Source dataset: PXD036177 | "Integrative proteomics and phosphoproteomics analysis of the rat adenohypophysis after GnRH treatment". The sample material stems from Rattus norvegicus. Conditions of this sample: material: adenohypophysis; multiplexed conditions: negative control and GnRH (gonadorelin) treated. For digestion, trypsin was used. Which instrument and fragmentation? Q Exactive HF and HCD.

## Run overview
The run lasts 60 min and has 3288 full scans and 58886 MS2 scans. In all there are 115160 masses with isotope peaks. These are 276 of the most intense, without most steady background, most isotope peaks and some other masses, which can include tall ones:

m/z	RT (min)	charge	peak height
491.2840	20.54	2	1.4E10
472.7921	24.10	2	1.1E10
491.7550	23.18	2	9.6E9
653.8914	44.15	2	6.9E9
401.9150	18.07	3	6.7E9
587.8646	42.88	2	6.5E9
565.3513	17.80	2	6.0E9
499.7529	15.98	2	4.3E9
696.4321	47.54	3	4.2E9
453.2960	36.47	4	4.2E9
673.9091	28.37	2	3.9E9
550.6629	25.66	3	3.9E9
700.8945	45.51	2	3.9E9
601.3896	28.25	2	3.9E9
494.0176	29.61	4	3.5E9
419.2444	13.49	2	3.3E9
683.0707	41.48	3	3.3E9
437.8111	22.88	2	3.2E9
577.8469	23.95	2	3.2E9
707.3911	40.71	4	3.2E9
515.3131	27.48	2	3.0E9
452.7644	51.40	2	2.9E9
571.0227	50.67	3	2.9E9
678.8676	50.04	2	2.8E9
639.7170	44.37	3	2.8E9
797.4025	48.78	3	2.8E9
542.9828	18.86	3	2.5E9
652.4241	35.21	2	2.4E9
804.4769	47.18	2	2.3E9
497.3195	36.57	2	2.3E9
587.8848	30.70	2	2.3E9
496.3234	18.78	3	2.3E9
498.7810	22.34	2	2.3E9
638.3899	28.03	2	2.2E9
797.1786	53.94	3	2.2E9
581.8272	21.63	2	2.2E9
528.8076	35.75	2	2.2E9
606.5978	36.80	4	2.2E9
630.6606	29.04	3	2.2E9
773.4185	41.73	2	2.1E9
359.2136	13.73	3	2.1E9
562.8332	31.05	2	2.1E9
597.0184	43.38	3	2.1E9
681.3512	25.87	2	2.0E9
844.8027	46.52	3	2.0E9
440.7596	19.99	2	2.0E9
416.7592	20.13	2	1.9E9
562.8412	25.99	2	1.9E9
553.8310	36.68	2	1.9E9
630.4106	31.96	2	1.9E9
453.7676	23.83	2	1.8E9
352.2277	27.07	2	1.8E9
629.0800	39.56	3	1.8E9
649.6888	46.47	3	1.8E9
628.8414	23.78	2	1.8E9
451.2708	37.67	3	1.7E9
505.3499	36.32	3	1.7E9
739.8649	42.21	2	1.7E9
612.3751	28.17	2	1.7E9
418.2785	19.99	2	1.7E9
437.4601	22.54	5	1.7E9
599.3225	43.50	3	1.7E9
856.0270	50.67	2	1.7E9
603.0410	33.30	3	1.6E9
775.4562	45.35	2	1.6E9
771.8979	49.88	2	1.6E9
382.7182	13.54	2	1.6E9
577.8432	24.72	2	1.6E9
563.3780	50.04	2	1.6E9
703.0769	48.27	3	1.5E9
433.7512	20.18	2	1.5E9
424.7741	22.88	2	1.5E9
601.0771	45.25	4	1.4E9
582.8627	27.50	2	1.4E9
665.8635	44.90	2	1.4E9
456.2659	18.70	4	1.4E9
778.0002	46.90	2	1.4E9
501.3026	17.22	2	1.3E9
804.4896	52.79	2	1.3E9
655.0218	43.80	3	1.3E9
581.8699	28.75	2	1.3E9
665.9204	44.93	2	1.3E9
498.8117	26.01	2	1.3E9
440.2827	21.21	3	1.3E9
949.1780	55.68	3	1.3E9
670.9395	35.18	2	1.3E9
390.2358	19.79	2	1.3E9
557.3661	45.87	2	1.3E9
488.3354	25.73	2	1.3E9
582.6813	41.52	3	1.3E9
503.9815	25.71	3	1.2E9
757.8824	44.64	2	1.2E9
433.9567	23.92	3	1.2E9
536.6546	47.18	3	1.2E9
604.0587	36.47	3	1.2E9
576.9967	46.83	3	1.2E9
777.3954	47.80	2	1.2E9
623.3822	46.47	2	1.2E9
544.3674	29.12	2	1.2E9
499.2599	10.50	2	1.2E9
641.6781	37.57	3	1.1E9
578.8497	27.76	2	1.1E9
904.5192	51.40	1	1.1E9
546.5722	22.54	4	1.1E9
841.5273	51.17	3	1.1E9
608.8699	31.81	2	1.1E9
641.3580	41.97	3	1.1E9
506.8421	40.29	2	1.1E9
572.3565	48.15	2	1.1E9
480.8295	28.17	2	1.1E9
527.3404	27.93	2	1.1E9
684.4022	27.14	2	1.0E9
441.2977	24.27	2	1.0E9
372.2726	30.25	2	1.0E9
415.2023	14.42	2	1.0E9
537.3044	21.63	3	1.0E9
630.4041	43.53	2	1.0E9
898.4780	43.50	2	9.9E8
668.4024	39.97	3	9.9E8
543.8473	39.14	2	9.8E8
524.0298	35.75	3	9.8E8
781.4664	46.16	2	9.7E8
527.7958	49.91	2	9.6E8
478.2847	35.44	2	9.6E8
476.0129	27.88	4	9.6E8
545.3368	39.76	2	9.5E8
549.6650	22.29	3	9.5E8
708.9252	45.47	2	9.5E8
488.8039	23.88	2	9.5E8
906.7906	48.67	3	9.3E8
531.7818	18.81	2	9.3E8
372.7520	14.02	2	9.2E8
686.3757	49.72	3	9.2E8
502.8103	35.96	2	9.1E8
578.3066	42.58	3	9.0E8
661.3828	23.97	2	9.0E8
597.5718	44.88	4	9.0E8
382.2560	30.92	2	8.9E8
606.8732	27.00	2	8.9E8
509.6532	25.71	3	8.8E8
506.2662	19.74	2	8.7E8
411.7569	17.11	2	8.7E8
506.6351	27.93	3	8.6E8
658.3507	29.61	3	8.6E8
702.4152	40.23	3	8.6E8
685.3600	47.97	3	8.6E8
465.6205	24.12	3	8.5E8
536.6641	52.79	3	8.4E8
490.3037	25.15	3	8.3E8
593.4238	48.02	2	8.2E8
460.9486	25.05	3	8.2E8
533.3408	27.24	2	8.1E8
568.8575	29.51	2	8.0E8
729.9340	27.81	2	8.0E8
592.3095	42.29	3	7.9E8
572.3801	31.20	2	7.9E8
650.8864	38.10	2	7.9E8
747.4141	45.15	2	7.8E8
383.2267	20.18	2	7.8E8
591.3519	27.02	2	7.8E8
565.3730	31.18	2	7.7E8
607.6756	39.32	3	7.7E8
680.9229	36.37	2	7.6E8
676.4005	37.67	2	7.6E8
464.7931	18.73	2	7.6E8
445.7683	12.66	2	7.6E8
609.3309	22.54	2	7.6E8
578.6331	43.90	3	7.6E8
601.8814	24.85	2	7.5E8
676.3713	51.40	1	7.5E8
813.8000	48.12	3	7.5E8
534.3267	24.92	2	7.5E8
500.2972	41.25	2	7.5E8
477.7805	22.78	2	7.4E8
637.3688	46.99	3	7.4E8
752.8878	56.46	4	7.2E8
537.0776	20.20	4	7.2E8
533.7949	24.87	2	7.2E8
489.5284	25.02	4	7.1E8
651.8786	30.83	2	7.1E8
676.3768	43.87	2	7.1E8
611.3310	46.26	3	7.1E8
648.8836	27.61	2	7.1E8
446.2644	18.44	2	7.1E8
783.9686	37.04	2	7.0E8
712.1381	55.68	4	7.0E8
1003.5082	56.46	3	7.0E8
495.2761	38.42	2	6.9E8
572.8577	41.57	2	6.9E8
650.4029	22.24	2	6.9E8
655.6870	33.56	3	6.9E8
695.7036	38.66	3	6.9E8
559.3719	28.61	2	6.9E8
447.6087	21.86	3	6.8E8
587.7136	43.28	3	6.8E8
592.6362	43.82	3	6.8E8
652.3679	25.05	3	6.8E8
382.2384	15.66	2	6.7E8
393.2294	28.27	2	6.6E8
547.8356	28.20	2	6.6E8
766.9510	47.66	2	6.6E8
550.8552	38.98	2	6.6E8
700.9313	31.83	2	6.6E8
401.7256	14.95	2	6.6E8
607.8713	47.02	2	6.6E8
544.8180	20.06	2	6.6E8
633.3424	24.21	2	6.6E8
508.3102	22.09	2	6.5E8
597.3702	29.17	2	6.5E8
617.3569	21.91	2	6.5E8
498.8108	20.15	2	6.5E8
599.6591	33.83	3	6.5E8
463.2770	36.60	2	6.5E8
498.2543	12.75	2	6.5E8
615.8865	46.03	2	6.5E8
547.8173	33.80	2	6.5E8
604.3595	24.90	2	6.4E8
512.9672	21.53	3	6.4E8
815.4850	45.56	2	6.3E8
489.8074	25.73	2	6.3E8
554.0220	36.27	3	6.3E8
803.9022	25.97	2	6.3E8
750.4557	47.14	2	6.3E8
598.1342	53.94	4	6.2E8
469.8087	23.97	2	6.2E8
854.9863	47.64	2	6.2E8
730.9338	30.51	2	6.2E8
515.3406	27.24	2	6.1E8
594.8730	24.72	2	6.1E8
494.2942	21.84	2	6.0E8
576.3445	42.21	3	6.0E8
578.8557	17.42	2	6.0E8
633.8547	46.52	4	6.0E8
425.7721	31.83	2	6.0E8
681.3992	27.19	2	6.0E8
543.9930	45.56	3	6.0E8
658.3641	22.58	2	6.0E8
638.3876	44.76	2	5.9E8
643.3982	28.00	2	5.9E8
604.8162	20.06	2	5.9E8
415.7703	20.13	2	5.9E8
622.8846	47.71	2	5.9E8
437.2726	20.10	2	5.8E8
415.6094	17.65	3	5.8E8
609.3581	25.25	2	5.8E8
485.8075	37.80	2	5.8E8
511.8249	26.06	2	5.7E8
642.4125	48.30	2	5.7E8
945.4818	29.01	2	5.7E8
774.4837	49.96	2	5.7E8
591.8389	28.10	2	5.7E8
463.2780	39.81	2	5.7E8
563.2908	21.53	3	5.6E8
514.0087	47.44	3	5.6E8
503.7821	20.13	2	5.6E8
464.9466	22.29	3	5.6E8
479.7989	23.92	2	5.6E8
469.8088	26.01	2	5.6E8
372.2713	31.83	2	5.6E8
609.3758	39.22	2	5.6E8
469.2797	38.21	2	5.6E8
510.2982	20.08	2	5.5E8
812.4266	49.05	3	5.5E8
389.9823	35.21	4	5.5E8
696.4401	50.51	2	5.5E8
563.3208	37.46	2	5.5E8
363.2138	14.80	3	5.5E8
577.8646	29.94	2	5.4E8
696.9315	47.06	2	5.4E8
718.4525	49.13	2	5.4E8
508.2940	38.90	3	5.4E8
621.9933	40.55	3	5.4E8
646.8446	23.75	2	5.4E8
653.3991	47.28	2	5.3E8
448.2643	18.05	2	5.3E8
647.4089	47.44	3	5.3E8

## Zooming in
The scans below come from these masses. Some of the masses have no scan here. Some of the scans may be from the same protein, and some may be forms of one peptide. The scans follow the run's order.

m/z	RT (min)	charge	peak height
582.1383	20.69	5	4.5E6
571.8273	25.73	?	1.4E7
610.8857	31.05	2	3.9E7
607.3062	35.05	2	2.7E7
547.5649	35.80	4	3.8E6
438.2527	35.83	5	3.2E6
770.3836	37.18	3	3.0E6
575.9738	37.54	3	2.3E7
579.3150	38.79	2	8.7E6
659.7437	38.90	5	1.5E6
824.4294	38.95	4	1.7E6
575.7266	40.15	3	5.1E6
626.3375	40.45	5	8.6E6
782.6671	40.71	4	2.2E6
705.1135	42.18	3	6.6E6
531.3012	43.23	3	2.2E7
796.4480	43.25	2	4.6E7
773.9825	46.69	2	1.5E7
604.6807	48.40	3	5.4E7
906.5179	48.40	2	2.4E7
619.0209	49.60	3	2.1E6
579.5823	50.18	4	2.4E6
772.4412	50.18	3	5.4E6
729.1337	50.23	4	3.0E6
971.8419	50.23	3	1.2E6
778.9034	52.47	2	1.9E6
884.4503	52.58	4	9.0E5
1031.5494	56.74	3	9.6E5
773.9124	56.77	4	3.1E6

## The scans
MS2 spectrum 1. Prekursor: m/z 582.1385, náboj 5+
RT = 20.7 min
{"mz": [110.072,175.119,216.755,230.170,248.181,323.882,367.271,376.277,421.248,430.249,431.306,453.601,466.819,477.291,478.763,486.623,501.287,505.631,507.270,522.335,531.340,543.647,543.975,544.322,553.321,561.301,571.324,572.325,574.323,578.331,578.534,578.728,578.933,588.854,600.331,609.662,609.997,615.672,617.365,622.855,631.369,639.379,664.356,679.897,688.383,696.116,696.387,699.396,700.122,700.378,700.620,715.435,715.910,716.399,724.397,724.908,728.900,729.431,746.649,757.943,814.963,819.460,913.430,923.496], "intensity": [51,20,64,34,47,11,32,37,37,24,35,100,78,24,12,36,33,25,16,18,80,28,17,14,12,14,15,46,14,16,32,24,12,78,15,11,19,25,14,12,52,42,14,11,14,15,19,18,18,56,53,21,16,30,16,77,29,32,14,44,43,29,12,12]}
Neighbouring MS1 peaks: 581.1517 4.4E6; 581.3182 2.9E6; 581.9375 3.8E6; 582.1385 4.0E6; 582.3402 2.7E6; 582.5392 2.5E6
Assigned peaks:
* 230.170 = intact tag
* 323.882 = b4^3
* 367.271 = y2^2
* 376.277 = y1
* 421.248 = b6^3
* 431.306 = y3^2
* 453.601 = b7^3
* 466.819 = y4^2
* 486.623 = b8^3
* 505.631 = b9^3
* 522.335 = y5-H2O^2
* 531.340 = y5^2
* 543.647 = b10^3
* 578.331 = parent-H2O^5
* 578.534 = parent-NH3^5
* 588.854 = y6^2
* 615.672 = b12^3
* 622.855 = b6-NH3^2
* 631.369 = b6^2
* 639.379 = y7^2
* 679.897 = b7^2
* 715.910 = y9-H2O^2
* 716.399 = y9-NH3^2
* 724.908 = y9^2
* 729.431 = b8^2
* 757.943 = b9^2
* 814.963 = b10^2
Sequence: (tmt)-RK(tmt)PEYEPVGNTDEAQK(tmt)K(tmt) picked at isotope +1 - 98%
From: ADP-ribosylation factor GTPase-activating protein 3 (Arfgap3, Q4KLN7)

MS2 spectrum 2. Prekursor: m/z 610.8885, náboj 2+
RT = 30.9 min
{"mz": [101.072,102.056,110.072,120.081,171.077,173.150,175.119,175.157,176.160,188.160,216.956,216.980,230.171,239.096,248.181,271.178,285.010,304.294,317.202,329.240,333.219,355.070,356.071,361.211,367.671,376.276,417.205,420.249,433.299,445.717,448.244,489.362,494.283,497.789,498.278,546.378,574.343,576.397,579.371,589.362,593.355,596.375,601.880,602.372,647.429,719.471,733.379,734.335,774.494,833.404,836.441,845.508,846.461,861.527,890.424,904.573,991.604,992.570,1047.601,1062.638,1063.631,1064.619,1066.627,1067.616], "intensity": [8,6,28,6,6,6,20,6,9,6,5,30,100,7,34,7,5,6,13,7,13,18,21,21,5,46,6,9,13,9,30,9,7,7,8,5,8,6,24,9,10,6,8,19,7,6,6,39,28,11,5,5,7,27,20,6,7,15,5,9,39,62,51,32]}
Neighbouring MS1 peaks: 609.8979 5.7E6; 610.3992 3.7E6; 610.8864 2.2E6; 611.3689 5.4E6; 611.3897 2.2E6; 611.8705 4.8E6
Assigned peaks:
* 230.171 = intact tag
* 317.202 = b1
* 376.276 = y1
* 433.299 = y2
* 546.378 = y3
* 574.343 = b4
* 601.880 = parent-H2O^2
* 602.372 = parent-NH3^2
* 647.429 = y4
* 845.508 = b7
* 904.573 = y7
Sequence: (tmt)-SSGLTLGK(tmt) - 90%
From: Sodium/hydrogen exchanger 9 (Slc9a9, D4A7H1)

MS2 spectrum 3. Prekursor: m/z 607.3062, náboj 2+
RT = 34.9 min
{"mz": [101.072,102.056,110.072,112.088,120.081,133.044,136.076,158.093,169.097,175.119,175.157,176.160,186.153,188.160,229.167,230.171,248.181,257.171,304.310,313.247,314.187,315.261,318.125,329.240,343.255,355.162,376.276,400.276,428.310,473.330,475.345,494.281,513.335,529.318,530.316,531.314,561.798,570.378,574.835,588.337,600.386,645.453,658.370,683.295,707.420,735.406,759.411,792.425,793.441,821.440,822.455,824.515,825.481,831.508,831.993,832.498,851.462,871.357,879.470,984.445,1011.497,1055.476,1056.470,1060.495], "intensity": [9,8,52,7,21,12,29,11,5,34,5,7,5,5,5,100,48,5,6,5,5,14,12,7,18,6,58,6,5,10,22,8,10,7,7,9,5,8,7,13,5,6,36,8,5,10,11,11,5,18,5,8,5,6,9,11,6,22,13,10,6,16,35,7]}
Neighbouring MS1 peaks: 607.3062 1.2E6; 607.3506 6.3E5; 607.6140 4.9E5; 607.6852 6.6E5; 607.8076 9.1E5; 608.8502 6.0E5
Assigned peaks:
* 112.088 = imm(R-NH3)
* 120.081 = imm(F)
* 133.044 = imm(C(cam))
* 158.093 = y1-NH3
* 175.119 = y1
* 230.171 = intact tag
* 315.261 = a1
* 318.125 = y2-NH3
* 343.255 = b1
* 400.276 = b2
* 531.314 = b3
* 588.337 = b4
* 683.295 = y6
* 735.406 = b5
* 792.425 = b6
* 851.462 = a7
* 871.357 = y8
* 879.470 = b7
Sequence: (tmt)-LGMGFGSC(cam)R - 99%
From: ADP-ribosylation factor GTPase-activating protein 3 (Arfgap3, Q4KLN7)

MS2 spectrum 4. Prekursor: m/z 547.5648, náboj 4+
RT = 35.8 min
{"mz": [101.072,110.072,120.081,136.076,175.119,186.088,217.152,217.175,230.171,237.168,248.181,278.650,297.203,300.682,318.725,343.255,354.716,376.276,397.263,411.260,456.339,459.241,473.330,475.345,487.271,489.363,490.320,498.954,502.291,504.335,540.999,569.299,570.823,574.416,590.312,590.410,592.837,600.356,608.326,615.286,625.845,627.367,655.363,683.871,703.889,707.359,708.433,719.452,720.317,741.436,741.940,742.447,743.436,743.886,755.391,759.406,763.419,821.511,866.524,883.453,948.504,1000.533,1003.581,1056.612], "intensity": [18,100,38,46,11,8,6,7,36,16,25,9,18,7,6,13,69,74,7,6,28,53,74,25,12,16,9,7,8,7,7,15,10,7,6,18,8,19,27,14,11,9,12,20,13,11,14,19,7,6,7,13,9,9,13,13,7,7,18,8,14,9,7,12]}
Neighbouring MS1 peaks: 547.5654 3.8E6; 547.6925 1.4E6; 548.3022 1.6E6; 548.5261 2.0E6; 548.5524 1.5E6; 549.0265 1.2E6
Assigned peaks:
* 110.072 = imm(H)
* 120.081 = imm(F)
* 230.171 = intact tag
* 297.203 = b3^2
* 343.255 = b1
* 354.716 = b4^2
* 376.276 = y1
* 411.260 = b5^2
* 456.339 = b2
* 489.363 = y2
* 502.291 = y6^2
* 570.823 = y7^2
* 590.410 = y3
* 592.837 = b8^2
* 683.871 = y9^2
* 708.433 = b4
* 719.452 = y4
* 821.511 = b5
* 866.524 = y5
* 1003.581 = y6
Sequence: (tmt)-LIHDLPEHHFETLK(tmt) - 99%
From: Rho GTPase-activating protein 21 (Arhgap21, A0A8I6GDA1)

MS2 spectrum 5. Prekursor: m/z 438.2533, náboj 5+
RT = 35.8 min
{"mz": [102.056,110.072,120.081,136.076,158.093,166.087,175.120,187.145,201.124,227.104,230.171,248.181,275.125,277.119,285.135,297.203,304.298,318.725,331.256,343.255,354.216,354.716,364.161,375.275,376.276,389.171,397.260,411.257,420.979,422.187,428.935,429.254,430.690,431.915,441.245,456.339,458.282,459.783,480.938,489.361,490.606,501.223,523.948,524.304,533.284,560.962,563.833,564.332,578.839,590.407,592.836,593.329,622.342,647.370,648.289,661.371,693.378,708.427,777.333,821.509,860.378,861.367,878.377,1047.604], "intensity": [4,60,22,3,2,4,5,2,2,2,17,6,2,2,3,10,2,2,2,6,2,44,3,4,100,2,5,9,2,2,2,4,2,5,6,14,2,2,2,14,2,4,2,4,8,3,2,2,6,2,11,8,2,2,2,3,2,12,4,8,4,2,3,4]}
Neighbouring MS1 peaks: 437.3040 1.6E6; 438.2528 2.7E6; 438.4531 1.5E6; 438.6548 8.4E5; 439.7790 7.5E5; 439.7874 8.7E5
The same neutral mass as scan 4, in a different charge state and at about the same time. Recurring here: that scan's b4, b4^2, b5, b5^2, b8^2, y1, y2 and y3.
Assigned peaks:
* 102.056 = imm(E)
* 110.072 = imm(H)
* 120.081 = imm(F)
* 227.104 = int. PE
* 230.171 = intact tag
* 275.125 = int. HH
* 277.119 = int. FE
* 285.135 = int. HF
* 297.203 = b3^2
* 343.255 = b1
* 354.716 = b4^2
* 364.161 = int. PEH
* 376.276 = y1
* 411.257 = b5^2
* 441.245 = b9^3
* 456.339 = b2
* 459.783 = b6^2
* 489.361 = y2
* 501.223 = int. PEHH
* 524.304 = b7^2
* 533.284 = b11^3
* 590.407 = y3
* 592.836 = b8^2
* 648.289 = int. PEHHF
* 661.371 = b9^2
* 708.427 = b4
* 777.333 = int. PEHHFE
* 821.509 = b5
* 1047.604 = b7
Sequence: (tmt)-LIHDLPEHHFETLK(tmt) - 99%
From: Rho GTPase-activating protein 21 (Arhgap21, A0A8I6GDA1)

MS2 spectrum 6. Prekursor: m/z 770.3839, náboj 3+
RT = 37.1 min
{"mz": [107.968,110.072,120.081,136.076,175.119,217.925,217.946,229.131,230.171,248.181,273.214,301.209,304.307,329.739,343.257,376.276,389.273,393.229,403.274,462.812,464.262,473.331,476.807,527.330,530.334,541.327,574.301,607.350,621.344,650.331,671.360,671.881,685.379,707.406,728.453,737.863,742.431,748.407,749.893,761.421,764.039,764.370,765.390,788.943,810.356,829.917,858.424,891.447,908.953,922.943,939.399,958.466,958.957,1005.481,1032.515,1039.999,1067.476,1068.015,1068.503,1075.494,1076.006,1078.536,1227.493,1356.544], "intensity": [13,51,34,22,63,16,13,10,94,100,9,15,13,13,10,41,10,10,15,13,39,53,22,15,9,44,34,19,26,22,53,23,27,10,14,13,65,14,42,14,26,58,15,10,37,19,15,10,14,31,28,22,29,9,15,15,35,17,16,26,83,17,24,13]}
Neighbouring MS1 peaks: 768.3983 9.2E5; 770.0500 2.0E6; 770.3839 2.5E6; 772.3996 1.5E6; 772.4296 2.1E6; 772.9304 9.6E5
Assigned peaks:
* 120.081 = imm(F)
* 175.119 = y1
* 229.131 = y2-NH3
* 230.171 = intact tag
* 273.214 = a1
* 301.209 = b1
* 329.739 = b2^2
* 393.229 = y3
* 403.274 = b3^2
* 464.262 = y4
* 476.807 = b4^2
* 541.327 = b5^2
* 621.344 = b6^2
* 650.331 = y6
* 685.379 = b7^2
* 749.893 = b8^2
* 764.039 = parent-H2O^3
* 764.370 = parent-NH3^3
* 810.356 = y7
* 829.917 = b9^2
* 858.424 = b10^2
* 922.943 = b11^2
* 939.399 = y8
* 958.466 = b12^2
* 1067.476 = y9
* 1227.493 = y10
* 1356.544 = y11
Sequence: (tmt)-AK(tmt)FFEC(cam)QEC(cam)GEAFAR picked at isotope +1 - 99%
From: Paternally-expressed gene 3 protein (Peg3, A0A8I5Y6D0)

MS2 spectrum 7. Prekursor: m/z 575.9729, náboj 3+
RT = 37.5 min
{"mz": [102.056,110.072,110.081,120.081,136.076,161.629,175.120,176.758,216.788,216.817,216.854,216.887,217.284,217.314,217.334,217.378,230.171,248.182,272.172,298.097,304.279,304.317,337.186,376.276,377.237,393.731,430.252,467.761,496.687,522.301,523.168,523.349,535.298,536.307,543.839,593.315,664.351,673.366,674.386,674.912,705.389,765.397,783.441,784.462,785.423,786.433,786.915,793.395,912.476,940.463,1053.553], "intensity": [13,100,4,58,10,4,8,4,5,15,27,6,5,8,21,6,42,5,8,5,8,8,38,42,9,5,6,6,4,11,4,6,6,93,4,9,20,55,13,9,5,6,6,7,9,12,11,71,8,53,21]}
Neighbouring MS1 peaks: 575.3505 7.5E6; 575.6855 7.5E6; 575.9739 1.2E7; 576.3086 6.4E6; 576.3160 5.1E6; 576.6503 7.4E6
Assigned peaks:
* 102.056 = imm(E)
* 110.072 = imm(H)
* 120.081 = imm(F)
* 136.076 = imm(Y)
* 230.171 = intact tag
* 298.097 = int. HC(cam)
* 337.186 = y3^2
* 376.276 = y1
* 393.731 = y4^2
* 430.252 = b2
* 536.307 = y2
* 593.315 = b3
* 664.351 = b4
* 673.366 = y3
* 765.397 = a5
* 793.395 = b5
* 940.463 = b6
* 1053.553 = b7
Sequence: (tmt)-AEYAEFLHC(cam)K(tmt) - 99%
From: Dynamin-3 (Dnm3, Q08877)

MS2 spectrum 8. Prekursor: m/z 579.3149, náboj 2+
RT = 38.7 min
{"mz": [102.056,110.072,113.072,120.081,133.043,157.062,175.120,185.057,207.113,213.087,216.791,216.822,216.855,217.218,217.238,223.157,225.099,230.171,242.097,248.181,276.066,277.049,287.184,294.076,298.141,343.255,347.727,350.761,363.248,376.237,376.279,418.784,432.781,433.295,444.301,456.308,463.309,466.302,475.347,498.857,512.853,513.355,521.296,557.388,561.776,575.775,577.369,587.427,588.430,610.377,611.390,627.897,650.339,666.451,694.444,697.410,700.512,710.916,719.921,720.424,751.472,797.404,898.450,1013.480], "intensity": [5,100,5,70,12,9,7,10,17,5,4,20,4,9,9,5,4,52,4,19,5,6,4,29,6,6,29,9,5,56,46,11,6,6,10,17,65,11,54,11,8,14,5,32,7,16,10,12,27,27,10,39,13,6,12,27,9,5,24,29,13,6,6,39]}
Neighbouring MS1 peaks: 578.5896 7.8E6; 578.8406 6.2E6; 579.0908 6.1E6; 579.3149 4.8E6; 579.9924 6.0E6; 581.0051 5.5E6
Assigned peaks:
* 110.072 = imm(H)
* 133.043 = imm(C(cam))
* 230.171 = intact tag
* 276.066 = y2-H2O
* 294.076 = y2
* 343.255 = b1
* 347.727 = b4^2
* 376.237 = b5^2
* 432.781 = b6^2
* 444.301 = b2
* 557.388 = b3
* 666.451 = a4
* 694.444 = b4
* 751.472 = b5
Sequence: (tmt)-LTLHGLC(cam)D - 99%
From: Isoform 3 of Tropomyosin alpha-3 chain (Tpm3, Q63610-3)

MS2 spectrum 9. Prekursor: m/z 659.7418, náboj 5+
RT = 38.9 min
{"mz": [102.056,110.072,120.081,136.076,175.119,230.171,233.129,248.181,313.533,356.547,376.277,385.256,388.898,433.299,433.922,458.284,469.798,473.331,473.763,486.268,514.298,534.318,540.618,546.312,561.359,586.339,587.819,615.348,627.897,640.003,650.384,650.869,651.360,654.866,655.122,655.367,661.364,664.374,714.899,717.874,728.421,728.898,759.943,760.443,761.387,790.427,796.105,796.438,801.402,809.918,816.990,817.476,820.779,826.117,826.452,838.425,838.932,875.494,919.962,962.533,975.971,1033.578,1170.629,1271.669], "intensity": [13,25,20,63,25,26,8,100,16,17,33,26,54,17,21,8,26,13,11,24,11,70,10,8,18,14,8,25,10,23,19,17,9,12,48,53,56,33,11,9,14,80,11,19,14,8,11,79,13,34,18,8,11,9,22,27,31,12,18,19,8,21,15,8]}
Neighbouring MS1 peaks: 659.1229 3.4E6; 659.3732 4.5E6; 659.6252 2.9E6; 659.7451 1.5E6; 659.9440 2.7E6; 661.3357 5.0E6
Assigned peaks:
* 102.056 = imm(E)
* 110.072 = imm(H)
* 120.081 = imm(F)
* 136.076 = imm(Y)
* 175.119 = y1
* 230.171 = intact tag
* 313.533 = b4^3
* 356.547 = b5^3
* 385.256 = y3
* 388.898 = b6^3
* 469.798 = b4^2
* 486.268 = b8^3
* 514.298 = y4
* 534.318 = b5^2
* 540.618 = b9^3
* 615.348 = y5
* 655.367 = b7-H2O^2
* 664.374 = b7^2
* 717.874 = y12^2
* 728.421 = y6
* 728.898 = b8^2
* 761.387 = y13^2
* 801.402 = y14-NH3^2
* 809.918 = y14^2
* 838.425 = y15^2
* 838.932 = b10^2
* 875.494 = y7
* 919.962 = y16^2
* 962.533 = y8
* 975.971 = y17-NH3^2
* 1033.578 = y9
* 1170.629 = y10
* 1271.669 = y11
Sequence: (tmt)-VHK(tmt)DEPYEYGPSYTHASFLTEPLR - 99%
From: Paternally-expressed gene 3 protein (Peg3, A0A8I5Y6D0)

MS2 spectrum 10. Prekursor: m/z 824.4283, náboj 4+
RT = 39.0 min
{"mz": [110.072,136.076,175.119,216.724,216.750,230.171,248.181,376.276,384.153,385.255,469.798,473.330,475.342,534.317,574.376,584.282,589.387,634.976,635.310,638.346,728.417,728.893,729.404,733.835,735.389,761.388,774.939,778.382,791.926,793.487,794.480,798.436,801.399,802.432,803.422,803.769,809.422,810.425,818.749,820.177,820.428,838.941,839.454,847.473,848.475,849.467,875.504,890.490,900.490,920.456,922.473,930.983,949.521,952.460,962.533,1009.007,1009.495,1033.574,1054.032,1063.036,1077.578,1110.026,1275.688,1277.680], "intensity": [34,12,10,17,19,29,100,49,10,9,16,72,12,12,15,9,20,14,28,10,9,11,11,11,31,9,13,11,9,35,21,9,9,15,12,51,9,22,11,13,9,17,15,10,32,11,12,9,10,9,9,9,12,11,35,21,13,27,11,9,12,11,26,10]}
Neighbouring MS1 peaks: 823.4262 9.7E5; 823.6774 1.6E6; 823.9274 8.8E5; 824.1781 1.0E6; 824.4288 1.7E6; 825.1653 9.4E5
The same neutral mass as scan 9, at another charge and at about the same time. The peaks in common include scan 9's b10^2, y1, y3, y6, y7, y8, y9 and y13^2.
Assigned peaks:
* 110.072 = imm(H)
* 136.076 = imm(Y)
* 175.119 = y1
* 230.171 = intact tag
* 385.255 = y3
* 469.798 = b4^2
* 534.317 = b5^2
* 728.417 = y6
* 728.893 = b8^2
* 761.388 = y13^2
* 778.382 = b16^3
* 801.399 = y14-NH3^2
* 810.425 = b9^2
* 820.177 = parent-NH3^4
* 820.428 = parent-NH3^4 isotope
* 838.941 = b10^2
* 875.504 = y7
* 922.473 = b12-NH3^2
* 930.983 = b12^2
* 962.533 = y8
* 1033.574 = y9
* 1054.032 = b14-H2O^2
* 1063.036 = b14^2
Sequence: (tmt)-VHK(tmt)DEPYEYGPSYTHASFLTEPLR - 99%
From: Paternally-expressed gene 3 protein (Peg3, A0A8I5Y6D0)

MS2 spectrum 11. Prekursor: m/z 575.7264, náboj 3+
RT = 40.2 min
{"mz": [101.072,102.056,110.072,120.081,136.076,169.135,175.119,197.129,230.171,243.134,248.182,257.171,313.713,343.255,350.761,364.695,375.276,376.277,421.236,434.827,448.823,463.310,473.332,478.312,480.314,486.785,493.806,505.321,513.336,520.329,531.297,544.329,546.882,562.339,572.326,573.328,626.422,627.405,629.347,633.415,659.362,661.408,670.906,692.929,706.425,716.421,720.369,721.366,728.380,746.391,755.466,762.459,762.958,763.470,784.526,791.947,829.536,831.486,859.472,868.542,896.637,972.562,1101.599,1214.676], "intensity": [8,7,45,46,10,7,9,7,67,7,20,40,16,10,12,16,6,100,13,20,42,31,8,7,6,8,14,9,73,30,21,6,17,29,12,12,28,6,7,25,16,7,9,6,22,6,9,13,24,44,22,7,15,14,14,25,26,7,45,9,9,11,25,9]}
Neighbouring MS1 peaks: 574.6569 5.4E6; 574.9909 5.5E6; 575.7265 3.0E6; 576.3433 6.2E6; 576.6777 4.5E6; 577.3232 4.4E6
Assigned peaks:
* 230.171 = intact tag
* 343.255 = b1
* 350.761 = b2^2
* 376.277 = y1
* 448.823 = b4^2
* 463.310 = y2
* 513.336 = y8^2
* 520.329 = y3
* 546.882 = b6^2
* 633.415 = y4
* 829.536 = y6
* 896.637 = b4
Sequence: (tmt)-LK(tmt)PVPVIGSK(tmt) - 99%
From: Saccharopine dehydrogenase-like oxidoreductase (Sccpdh, Q6AY30)

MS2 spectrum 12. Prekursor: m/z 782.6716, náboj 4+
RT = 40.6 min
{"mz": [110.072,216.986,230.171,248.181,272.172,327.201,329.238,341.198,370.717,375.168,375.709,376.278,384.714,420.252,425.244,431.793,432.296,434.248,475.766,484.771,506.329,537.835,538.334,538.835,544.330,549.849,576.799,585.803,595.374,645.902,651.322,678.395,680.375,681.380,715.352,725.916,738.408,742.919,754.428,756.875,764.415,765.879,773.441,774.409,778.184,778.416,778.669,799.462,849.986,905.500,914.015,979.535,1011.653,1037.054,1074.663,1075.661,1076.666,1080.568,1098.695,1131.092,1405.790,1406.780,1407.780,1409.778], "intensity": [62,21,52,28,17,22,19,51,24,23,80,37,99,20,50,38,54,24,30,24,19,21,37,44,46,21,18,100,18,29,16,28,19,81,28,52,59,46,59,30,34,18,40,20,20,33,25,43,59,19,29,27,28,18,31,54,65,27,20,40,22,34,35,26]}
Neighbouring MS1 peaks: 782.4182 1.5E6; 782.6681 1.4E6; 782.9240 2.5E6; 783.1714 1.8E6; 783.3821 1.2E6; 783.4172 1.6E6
Assigned peaks:
* 110.072 = imm(H)
* 230.171 = intact tag
* 272.172 = y2
* 341.198 = b5^2
* 375.709 = b6-H2O^2
* 384.714 = b6^2
* 425.244 = b7-H2O^2
* 434.248 = b7^2
* 475.766 = b8-H2O^2
* 484.771 = b8^2
* 506.329 = y7^2
* 544.330 = b4
* 549.849 = y8^2
* 576.799 = b10-H2O^2
* 585.803 = b10^2
* 651.322 = b11^2
* 678.395 = y10^2
* 715.352 = b12^2
* 742.919 = y11^2
* 756.875 = b13-H2O^2
* 765.879 = b13^2
* 778.416 = parent-NH3^4
* 778.669 = parent-NH3^4 isotope
* 799.462 = y12^2
* 849.986 = y13^2
* 905.500 = y14-NH3^2
* 914.015 = y14^2
* 979.535 = y15^2
* 1011.653 = y7
* 1037.054 = y16^2
* 1080.568 = y17^2
* 1098.695 = y8
* 1131.092 = y18^2
Sequence: (tmt)-GGISHSVTSDMQTIEQESPTLAK(tmt)PR - 99%
From: ADP-ribosylation factor GTPase-activating protein 3 (Arfgap3, Q4KLN7)

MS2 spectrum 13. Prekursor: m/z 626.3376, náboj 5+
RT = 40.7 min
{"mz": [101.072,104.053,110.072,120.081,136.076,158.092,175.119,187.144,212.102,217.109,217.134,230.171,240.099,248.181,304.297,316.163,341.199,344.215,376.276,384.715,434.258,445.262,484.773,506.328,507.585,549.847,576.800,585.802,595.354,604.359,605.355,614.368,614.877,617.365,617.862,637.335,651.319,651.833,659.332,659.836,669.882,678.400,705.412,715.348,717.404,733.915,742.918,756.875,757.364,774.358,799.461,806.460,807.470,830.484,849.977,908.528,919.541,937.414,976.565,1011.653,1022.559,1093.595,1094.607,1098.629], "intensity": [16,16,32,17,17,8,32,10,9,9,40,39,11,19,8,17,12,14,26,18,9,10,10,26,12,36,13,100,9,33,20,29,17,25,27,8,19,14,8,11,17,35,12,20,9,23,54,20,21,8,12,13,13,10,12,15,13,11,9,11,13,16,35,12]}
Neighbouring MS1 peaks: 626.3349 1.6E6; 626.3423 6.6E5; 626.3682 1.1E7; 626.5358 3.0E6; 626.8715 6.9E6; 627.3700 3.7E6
Same neutral mass as scan 12, at another charge and at about the same time. The peaks in common include scan 12's b12^2, y7, y7^2, y8^2, y10^2, y11^2, y12^2 and y13^2.
Assigned peaks:
* 101.072 = imm(Q)
* 104.053 = imm(M)
* 110.072 = imm(H)
* 158.092 = y1-NH3
* 175.119 = y1
* 230.171 = intact tag
* 341.199 = b5^2
* 344.215 = b2
* 384.715 = b6^2
* 484.773 = b8^2
* 506.328 = y7^2
* 549.847 = y8^2
* 576.800 = b10-H2O^2
* 585.802 = b10^2
* 614.368 = y9^2
* 651.319 = b11^2
* 669.882 = y10-NH3^2
* 678.400 = y10^2
* 715.348 = b12^2
* 733.915 = y11-H2O^2
* 742.918 = y11^2
* 756.875 = b13-H2O^2
* 757.364 = b13-NH3^2
* 799.461 = y12^2
* 849.977 = y13^2
* 1011.653 = y7
Sequence: (tmt)-GGISHSVTSDMQTIEQESPTLAK(tmt)PR - 99%
From: ADP-ribosylation factor GTPase-activating protein 3 (Arfgap3, Q4KLN7)
Probably mixed in: (tmt)-NTIFTLGTR/2 at m/z 626.37, with b2 445.262, b4 705.412, b5 806.460, y7 807.470, b6 919.541, b7 976.565

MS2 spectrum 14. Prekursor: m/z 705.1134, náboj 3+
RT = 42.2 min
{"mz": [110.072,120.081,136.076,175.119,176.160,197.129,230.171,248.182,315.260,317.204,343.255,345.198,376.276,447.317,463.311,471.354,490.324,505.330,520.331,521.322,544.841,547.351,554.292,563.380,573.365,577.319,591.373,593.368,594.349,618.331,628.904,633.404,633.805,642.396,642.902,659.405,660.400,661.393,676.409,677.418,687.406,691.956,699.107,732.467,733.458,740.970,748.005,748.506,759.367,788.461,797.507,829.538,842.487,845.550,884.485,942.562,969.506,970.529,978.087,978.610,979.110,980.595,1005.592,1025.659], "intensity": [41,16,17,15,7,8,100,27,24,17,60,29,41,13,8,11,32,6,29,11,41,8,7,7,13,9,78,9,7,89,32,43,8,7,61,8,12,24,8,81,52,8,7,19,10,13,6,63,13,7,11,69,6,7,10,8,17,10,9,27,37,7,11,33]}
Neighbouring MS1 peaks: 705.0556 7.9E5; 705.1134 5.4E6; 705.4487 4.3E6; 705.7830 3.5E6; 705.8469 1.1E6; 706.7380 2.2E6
Compared with scan 11, this peptide measures about 388.16 Da heavier. Recurring here: that scan's y1, y2, y3 and y6. Shifted by that mass, divided by the ion's charge: that scan's b2^2 to 544.841 (b6^2 here), b4^2 to 642.902 (b8^2 here), b6^2 to 740.970 (b10^2 here).
Assigned peaks:
* 230.171 = intact tag
* 317.204 = b1
* 376.276 = y1
* 463.311 = y2
* 520.331 = y3
* 544.841 = b6^2
* 593.368 = b7^2
* 618.331 = b4
* 642.902 = b8^2
* 691.956 = y9^2
* 699.107 = parent-H2O^3
* 740.970 = b10^2
* 748.506 = y10^2
* 797.507 = b11^2
* 829.538 = y6
* 1025.659 = y8
Sequence: (tmt)-SVSN(deam)LK(tmt)PVPVIGSK(tmt) - 98%
From: Saccharopine dehydrogenase-like oxidoreductase (Sccpdh, Q6AY30)

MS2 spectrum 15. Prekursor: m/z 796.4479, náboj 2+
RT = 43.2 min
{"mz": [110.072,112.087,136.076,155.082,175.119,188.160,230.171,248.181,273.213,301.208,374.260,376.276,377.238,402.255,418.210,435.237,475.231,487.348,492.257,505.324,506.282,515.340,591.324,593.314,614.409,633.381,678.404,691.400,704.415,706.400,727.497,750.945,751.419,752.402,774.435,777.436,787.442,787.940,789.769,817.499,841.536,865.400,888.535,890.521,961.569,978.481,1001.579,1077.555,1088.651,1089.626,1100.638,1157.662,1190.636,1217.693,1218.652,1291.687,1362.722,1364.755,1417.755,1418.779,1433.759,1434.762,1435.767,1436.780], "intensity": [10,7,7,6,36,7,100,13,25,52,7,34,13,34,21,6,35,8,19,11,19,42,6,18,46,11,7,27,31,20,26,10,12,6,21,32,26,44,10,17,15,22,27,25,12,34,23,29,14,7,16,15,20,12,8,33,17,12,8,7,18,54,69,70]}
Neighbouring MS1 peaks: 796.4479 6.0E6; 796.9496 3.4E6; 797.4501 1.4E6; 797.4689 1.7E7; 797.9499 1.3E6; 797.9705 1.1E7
Assigned peaks:
* 112.087 = imm(R-NH3)
* 136.076 = imm(Y)
* 155.082 = int. GP
* 175.119 = y1
* 230.171 = intact tag
* 273.213 = a1
* 301.208 = b1
* 374.260 = a2
* 402.255 = b2
* 418.210 = y3-NH3
* 435.237 = y3
* 475.231 = y4-NH3
* 487.348 = a3
* 492.257 = y4
* 515.340 = b3
* 591.324 = y5
* 614.409 = b4
* 727.497 = b5
* 787.442 = parent-H2O^2
* 787.940 = parent-NH3^2
* 841.536 = b6
* 865.400 = y7
* 978.481 = y8
* 1077.555 = y9
* 1100.638 = b8
* 1157.662 = b9
* 1190.636 = y10
* 1291.687 = y11
Sequence: (tmt)-ATLVLNC(cam)VGPYR - 99%
From: Saccharopine dehydrogenase-like oxidoreductase (Sccpdh, Q6AY30)

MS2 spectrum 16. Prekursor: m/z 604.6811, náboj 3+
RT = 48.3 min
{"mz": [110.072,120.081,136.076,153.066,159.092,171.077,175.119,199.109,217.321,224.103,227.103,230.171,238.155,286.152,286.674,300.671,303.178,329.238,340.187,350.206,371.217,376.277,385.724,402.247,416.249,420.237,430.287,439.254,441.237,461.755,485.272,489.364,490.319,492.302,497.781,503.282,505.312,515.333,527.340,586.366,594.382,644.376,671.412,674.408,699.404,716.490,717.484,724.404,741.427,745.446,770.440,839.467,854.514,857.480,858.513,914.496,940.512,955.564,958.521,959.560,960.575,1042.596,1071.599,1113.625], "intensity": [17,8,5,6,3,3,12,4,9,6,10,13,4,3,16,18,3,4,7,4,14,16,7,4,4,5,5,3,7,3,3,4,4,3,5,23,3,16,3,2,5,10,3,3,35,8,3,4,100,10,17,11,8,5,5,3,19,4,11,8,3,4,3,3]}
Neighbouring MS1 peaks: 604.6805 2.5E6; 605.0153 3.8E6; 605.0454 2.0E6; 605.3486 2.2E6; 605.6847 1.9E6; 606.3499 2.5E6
Assigned peaks:
* 159.092 = imm(W)
* 175.119 = y1
* 199.109 = int. PE-CO
* 227.103 = int. PE
* 230.171 = intact tag
* 286.152 = y2-NH3
* 303.178 = y2
* 340.187 = int. LPE
* 371.217 = y6^2
* 402.247 = y3
* 416.249 = b1
* 439.254 = int. PELV
* 441.237 = int. TLPE
* 485.272 = b2-H2O
* 503.282 = b2
* 515.333 = y4
* 644.376 = y5
* 671.412 = a4
* 699.404 = b4
* 724.404 = y6-NH3
* 741.427 = y6
* 770.440 = b5
* 839.467 = b6-H2O
* 854.514 = y7
* 857.480 = b6
* 940.512 = b7-H2O
* 955.564 = y8
* 958.521 = b7
* 1042.596 = y9
* 1071.599 = b8
* 1113.625 = y10
Sequence: (tmt)-WSPVASTLPELVQR - 99%
From: Dynactin subunit 2 (Dctn2, Q6AYH5)

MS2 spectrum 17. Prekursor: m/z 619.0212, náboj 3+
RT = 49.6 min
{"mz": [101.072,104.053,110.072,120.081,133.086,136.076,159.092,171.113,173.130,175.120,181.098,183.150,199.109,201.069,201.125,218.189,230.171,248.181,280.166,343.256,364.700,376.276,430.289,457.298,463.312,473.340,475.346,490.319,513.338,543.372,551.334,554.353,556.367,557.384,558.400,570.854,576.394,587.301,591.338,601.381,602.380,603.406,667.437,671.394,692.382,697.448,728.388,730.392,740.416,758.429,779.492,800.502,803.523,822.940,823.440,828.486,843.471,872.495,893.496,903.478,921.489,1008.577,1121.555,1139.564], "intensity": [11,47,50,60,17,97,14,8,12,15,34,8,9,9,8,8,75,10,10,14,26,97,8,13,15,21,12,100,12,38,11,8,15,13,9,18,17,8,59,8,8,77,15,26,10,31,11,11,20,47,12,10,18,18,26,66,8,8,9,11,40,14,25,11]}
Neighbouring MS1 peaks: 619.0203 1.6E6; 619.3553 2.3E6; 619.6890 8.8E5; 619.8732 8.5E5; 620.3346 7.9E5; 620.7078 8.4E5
Assigned peaks:
* 104.053 = imm(M)
* 136.076 = imm(Y)
* 173.130 = int. SI-CO
* 201.125 = int. SI
* 230.171 = intact tag
* 376.276 = y1
* 457.298 = b2
* 490.319 = y2
* 556.367 = b3
* 603.406 = y3
* 671.394 = b4
* 740.416 = b5-H2O
* 758.429 = b5
* 803.523 = y5
* 893.496 = a6
* 903.478 = b6-H2O
* 921.489 = b6
* 1121.555 = b8-H2O
* 1139.564 = b8
Sequence: (tmt)-NLVDSYMSIINK(tmt) - 98%
From: Dynamin-3 (Dnm3, Q08877)

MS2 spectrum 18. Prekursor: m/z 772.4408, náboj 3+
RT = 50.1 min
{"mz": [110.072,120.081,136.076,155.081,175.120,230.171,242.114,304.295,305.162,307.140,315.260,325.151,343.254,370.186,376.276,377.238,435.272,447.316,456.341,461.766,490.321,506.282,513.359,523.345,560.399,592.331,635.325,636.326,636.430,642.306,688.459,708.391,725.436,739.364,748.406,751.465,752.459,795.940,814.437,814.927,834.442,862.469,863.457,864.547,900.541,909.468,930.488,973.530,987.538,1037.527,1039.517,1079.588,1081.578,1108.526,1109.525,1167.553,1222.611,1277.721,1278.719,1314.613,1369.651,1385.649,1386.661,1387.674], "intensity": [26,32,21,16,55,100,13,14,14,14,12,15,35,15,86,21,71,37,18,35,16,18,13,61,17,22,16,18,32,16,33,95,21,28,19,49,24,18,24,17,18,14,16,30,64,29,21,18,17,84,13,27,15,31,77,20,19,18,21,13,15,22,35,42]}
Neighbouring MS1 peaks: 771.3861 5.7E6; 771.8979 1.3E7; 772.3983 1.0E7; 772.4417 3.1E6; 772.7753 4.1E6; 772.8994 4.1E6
Assigned peaks:
* 230.171 = intact tag
* 315.260 = a1
* 343.254 = b1
* 376.276 = y1
* 447.316 = y2
* 456.341 = b2
* 513.359 = b3
* 560.399 = y3
* 688.459 = y5
* 725.436 = b5
* 795.940 = y14^2
* 900.541 = y7
* 930.488 = y17^2
* 1037.527 = y8
Sequence: (tmt)-LLGPDAAINLADPDGALAK(tmt) and a sodium ion in place of a proton (+21.982 Da), position not fixed by the fragments - 90%
From: Dynactin subunit 2 (Dctn2, Q6AYH5)

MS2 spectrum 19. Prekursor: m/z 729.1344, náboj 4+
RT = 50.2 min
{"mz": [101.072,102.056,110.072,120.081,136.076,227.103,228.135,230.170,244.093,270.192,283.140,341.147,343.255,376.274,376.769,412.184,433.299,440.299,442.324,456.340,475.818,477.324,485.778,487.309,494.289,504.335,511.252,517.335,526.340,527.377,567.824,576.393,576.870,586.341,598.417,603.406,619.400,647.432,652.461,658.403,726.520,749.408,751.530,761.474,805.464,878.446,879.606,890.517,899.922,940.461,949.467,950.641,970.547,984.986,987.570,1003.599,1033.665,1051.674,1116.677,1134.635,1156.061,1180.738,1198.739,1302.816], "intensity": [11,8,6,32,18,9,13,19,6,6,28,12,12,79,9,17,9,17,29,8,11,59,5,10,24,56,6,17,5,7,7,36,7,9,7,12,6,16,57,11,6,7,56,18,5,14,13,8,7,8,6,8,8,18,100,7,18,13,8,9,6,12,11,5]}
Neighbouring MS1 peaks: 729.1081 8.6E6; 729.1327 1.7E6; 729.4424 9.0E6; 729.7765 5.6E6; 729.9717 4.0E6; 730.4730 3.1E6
Assigned peaks:
* 101.072 = imm(Q)
* 102.056 = imm(E)
* 110.072 = imm(H)
* 120.081 = imm(F)
* 136.076 = imm(Y)
* 230.170 = intact tag
* 376.274 = y1
* 487.309 = y2-NH3
* 504.335 = y2
* 586.341 = b3
* 603.406 = y3
* 749.408 = b4
* 878.446 = b5
* 899.922 = b13^2
* 940.461 = b14-H2O^2
* 949.467 = b14^2
* 984.986 = b15^2
* 1156.061 = b18^2
Sequence: (tmt)-ENLYEYGESFIHSVAVNEVQK(tmt) - 90%
From: Paternally-expressed gene 3 protein (Peg3, A0A8I5Y6D0)
Probably mixed in: (tmt)-LVPLVQATFPENAVTK(tmt)/3 at m/z 729.11, with b2 442.324, y2 477.324, y3 576.393, y4 647.432, b4 652.461, b5 751.530, y5 761.474, y6 890.517, y7 987.570, b8 1051.674, y8 1134.635, b9 1198.739

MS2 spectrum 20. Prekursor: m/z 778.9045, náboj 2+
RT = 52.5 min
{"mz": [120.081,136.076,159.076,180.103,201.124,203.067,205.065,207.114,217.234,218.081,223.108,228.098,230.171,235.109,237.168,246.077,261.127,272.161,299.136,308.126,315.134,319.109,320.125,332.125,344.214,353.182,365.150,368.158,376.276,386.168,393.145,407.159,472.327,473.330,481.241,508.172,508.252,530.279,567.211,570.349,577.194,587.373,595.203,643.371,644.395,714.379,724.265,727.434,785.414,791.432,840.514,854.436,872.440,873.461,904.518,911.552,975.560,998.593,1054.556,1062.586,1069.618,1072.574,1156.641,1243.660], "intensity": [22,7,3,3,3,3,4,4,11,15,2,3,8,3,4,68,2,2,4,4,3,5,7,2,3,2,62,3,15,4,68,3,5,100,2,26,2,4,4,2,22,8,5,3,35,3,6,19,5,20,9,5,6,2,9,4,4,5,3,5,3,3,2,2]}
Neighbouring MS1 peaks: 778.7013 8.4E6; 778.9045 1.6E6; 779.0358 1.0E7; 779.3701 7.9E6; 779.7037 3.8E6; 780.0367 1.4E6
Assigned peaks:
* 120.081 = imm(F)
* 136.076 = imm(Y)
* 230.171 = intact tag
* 344.214 = b1
* 714.379 = b4
* 785.414 = b5
* 854.436 = b6-H2O
* 872.440 = b6
* 1054.556 = b8-H2O
* 1072.574 = b8
Sequence: (tmt)-NPSWASISYGVF - 60%
From: ADP-ribosylation factor GTPase-activating protein 3 (Arfgap3, Q4KLN7), if the peptide is right

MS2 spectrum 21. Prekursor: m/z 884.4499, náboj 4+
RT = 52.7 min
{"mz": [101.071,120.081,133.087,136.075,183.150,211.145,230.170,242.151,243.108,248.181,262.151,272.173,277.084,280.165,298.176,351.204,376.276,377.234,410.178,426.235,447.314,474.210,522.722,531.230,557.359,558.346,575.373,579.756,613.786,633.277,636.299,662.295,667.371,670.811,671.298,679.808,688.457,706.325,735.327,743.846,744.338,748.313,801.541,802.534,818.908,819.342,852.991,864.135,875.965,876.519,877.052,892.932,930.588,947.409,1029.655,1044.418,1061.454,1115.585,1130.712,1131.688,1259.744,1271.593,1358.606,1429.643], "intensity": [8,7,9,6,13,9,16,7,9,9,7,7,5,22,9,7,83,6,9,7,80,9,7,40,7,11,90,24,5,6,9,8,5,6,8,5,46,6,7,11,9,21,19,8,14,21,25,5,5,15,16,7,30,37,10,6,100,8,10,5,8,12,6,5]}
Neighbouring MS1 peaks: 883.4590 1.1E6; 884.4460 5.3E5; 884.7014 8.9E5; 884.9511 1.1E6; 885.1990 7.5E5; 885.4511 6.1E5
Assigned peaks:
* 101.071 = imm(Q)
* 183.150 = int. PL-CO
* 211.145 = int. PL
* 230.170 = intact tag
* 242.151 = int. LQ
* 243.108 = int. QN
* 277.084 = int. M(ox)E
* 280.165 = int. PLS-H2O
* 298.176 = int. PLS
* 376.276 = y1
* 426.235 = int. PLSAG
* 447.314 = y2
* 557.359 = y3-H2O
* 558.346 = y3-NH3
* 575.373 = y3
* 688.457 = y4
* 748.313 = b4
* 801.541 = y5
* 819.342 = b5
* 875.965 = y13^2
* 930.588 = y6
* 947.409 = b6
* 1029.655 = y7
* 1044.418 = b7-NH3
* 1061.454 = b7
* 1130.712 = y8
* 1259.744 = y9
* 1271.593 = b9
* 1429.643 = b11
Sequence: (tmt)-C(cam)DQDAQNPLSAGLQGAC(cam)LM(ox)ETVELLQAK(tmt) - 99%
From: Dynactin subunit 2 (Dctn2, Q6AYH5)

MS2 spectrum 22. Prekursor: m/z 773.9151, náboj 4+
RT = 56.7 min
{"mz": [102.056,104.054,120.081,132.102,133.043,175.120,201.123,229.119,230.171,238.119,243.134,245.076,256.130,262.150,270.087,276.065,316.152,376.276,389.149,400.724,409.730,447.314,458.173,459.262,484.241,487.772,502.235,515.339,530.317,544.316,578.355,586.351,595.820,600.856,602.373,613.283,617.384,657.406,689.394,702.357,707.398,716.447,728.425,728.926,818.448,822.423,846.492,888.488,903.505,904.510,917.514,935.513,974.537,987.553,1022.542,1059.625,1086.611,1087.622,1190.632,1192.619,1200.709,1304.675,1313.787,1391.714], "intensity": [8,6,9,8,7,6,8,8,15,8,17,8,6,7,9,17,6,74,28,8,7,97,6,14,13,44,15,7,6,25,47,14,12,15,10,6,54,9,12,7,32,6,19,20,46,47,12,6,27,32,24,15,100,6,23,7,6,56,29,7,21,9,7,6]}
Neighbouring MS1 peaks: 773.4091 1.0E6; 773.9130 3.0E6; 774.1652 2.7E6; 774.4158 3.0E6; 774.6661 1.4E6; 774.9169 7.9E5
Assigned peaks:
* 102.056 = imm(E)
* 104.054 = imm(M)
* 133.043 = imm(C(cam))
* 201.123 = int. LS
* 229.119 = int. EV
* 230.171 = intact tag
* 238.119 = int. PAS-H2O
* 245.076 = int. DE
* 256.130 = int. PAS
* 276.065 = int. C(cam)D
* 316.152 = int. SEV
* 376.276 = y1
* 389.149 = int. IC(cam)D
* 447.314 = y2
* 484.241 = int. PASLD
* 502.235 = int. IIC(cam)D
* 515.339 = b3
* 578.355 = y3
* 595.820 = y9^2
* 602.373 = b4
* 613.283 = int. PASLDE
* 707.398 = y4
* 818.448 = b6
* 822.423 = y5
* 917.514 = b7
* 935.513 = y6
* 974.537 = b8
* 1022.542 = y7
* 1059.625 = a9
* 1087.622 = b9
* 1190.632 = y9
* 1200.709 = b10
* 1304.675 = y10
* 1313.787 = b11
* 1391.714 = y11
Sequence: (tmt)-ATLSSEVGIIIC(cam)DISNPASLDEMAK(tmt) - 99%
From: Saccharopine dehydrogenase-like oxidoreductase (Sccpdh, Q6AY30)

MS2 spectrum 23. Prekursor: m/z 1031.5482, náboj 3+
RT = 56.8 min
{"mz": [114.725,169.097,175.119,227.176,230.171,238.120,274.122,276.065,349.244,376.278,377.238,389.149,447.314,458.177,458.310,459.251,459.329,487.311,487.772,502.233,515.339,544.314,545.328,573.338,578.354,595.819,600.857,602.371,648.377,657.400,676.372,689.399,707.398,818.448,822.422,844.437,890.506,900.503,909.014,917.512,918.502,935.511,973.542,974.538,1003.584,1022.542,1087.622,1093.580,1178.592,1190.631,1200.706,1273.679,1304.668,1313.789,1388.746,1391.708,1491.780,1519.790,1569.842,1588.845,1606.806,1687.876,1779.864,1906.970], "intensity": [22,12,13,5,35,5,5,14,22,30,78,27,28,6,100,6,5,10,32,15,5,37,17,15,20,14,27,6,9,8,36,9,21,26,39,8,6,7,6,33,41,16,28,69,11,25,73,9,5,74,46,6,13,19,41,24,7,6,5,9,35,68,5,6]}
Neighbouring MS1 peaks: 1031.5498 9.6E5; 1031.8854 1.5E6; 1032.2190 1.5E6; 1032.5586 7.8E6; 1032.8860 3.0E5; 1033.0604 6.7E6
Same neutral mass as scan 22, in a different charge state and at about the same time. Recurring here: scan 22's y4, y5, y6, y7, y9, y9^2, y10 and y11.
Assigned peaks:
* 169.097 = int. PA
* 227.176 = int. II
* 230.171 = intact tag
* 274.122 = int. IC(cam)
* 276.065 = int. C(cam)D
* 376.278 = y1
* 389.149 = int. IC(cam)D
* 447.314 = y2
* 459.251 = y6-H2O^2
* 502.233 = int. IIC(cam)D
* 515.339 = b3
* 578.354 = y3
* 595.819 = y9^2
* 602.371 = b4
* 689.399 = b5
* 707.398 = y4
* 818.448 = b6
* 822.422 = y5
* 917.512 = b7
* 935.511 = y6
* 974.538 = b8
* 1022.542 = y7
* 1087.622 = b9
* 1093.580 = y8
* 1190.631 = y9
* 1200.706 = b10
* 1304.668 = y10
* 1313.789 = b11
* 1391.708 = y11
* 1588.845 = b13
* 1779.864 = y14
Sequence: (tmt)-ATLSSEVGIIIC(cam)DISNPASLDEMAK(tmt) - 99%
From: Saccharopine dehydrogenase-like oxidoreductase (Sccpdh, Q6AY30)

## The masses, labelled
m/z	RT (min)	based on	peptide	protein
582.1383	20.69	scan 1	(tmt)-RK(tmt)PEYEPVGNTDEAQK(tmt)K(tmt) picked at isotope +1	Arfgap3
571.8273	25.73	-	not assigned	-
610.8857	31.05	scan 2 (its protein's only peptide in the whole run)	(tmt)-SSGLTLGK(tmt)	Slc9a9 (rests on one peptide)
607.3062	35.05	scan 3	(tmt)-LGMGFGSC(cam)R	Arfgap3
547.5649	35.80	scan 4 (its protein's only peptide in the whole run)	(tmt)-LIHDLPEHHFETLK(tmt)	Arhgap21 (rests on one peptide)
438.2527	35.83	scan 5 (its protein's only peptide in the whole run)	(tmt)-LIHDLPEHHFETLK(tmt)	Arhgap21 (rests on one peptide)
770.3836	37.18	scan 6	(tmt)-AK(tmt)FFEC(cam)QEC(cam)GEAFAR picked at isotope +1	Peg3
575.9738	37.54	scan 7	(tmt)-AEYAEFLHC(cam)K(tmt)	Dnm3
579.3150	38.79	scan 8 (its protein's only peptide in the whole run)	(tmt)-LTLHGLC(cam)D	Tpm3 (rests on one peptide)
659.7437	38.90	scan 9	(tmt)-VHK(tmt)DEPYEYGPSYTHASFLTEPLR	Peg3
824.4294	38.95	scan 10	(tmt)-VHK(tmt)DEPYEYGPSYTHASFLTEPLR	Peg3
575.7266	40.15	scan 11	(tmt)-LK(tmt)PVPVIGSK(tmt)	Sccpdh
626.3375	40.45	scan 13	(tmt)-GGISHSVTSDMQTIEQESPTLAK(tmt)PR	Arfgap3
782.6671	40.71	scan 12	(tmt)-GGISHSVTSDMQTIEQESPTLAK(tmt)PR	Arfgap3
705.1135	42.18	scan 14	(tmt)-SVSN(deam)LK(tmt)PVPVIGSK(tmt)	Sccpdh
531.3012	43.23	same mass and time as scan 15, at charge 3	(tmt)-ATLVLNC(cam)VGPYR	Sccpdh
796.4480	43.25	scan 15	(tmt)-ATLVLNC(cam)VGPYR	Sccpdh
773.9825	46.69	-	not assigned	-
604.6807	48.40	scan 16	(tmt)-WSPVASTLPELVQR	Dctn2
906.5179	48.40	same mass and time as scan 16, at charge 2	(tmt)-WSPVASTLPELVQR	Dctn2
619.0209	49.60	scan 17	(tmt)-NLVDSYMSIINK(tmt)	Dnm3
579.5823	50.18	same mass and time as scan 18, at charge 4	(tmt)-LLGPDAAINLADPDGALAK(tmt) + a sodium ion in place of a proton (+21.982 Da) (site open)	Dctn2
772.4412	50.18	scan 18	(tmt)-LLGPDAAINLADPDGALAK(tmt) with a sodium ion in place of a proton (+21.982 Da); the site is not settled	Dctn2
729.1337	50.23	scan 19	(tmt)-ENLYEYGESFIHSVAVNEVQK(tmt)	Peg3
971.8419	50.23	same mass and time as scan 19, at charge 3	(tmt)-ENLYEYGESFIHSVAVNEVQK(tmt)	Peg3
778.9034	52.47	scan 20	(tmt)-NPSWASISYGVF (uncertain)	Arfgap3, if the peptide is right
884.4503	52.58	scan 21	(tmt)-C(cam)DQDAQNPLSAGLQGAC(cam)LM(ox)ETVELLQAK(tmt)	Dctn2
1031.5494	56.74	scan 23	(tmt)-ATLSSEVGIIIC(cam)DISNPASLDEMAK(tmt)	Sccpdh
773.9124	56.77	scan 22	(tmt)-ATLSSEVGIIIC(cam)DISNPASLDEMAK(tmt)	Sccpdh

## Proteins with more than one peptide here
- Scans 1, 3, 12 and 13: 3 peptides of ADP-ribosylation factor GTPase-activating protein 3 (Arfgap3, Q4KLN7). These scans cover residues 306-339 and 413-429 of its 525 residues. Scan 20 may belong here too.
- Scans 6, 9, 10 and 19: 3 peptides of Paternally-expressed gene 3 protein (Peg3, A0A8I5Y6D0). These scans cover residues 431-451, 931-945 and 1377-1400 of its 1660 residues.
- Scans 7 and 17: 2 peptides of Dynamin-3 (Dnm3, Q08877). These scans cover residues 78-87 and 664-675 of its 869 residues.
- Scans 11, 14, 15, 22 and 23: 4 peptides of Saccharopine dehydrogenase-like oxidoreductase (Sccpdh, Q6AY30). These scans cover residues 66-90, 92-103 and 215-228 of its 429 residues.
- Scans 16, 18 and 21: 3 peptides of Dynactin subunit 2 (Dctn2, Q6AYH5). These scans cover residues 157-175, 241-268 and 320-333 of its 402 residues.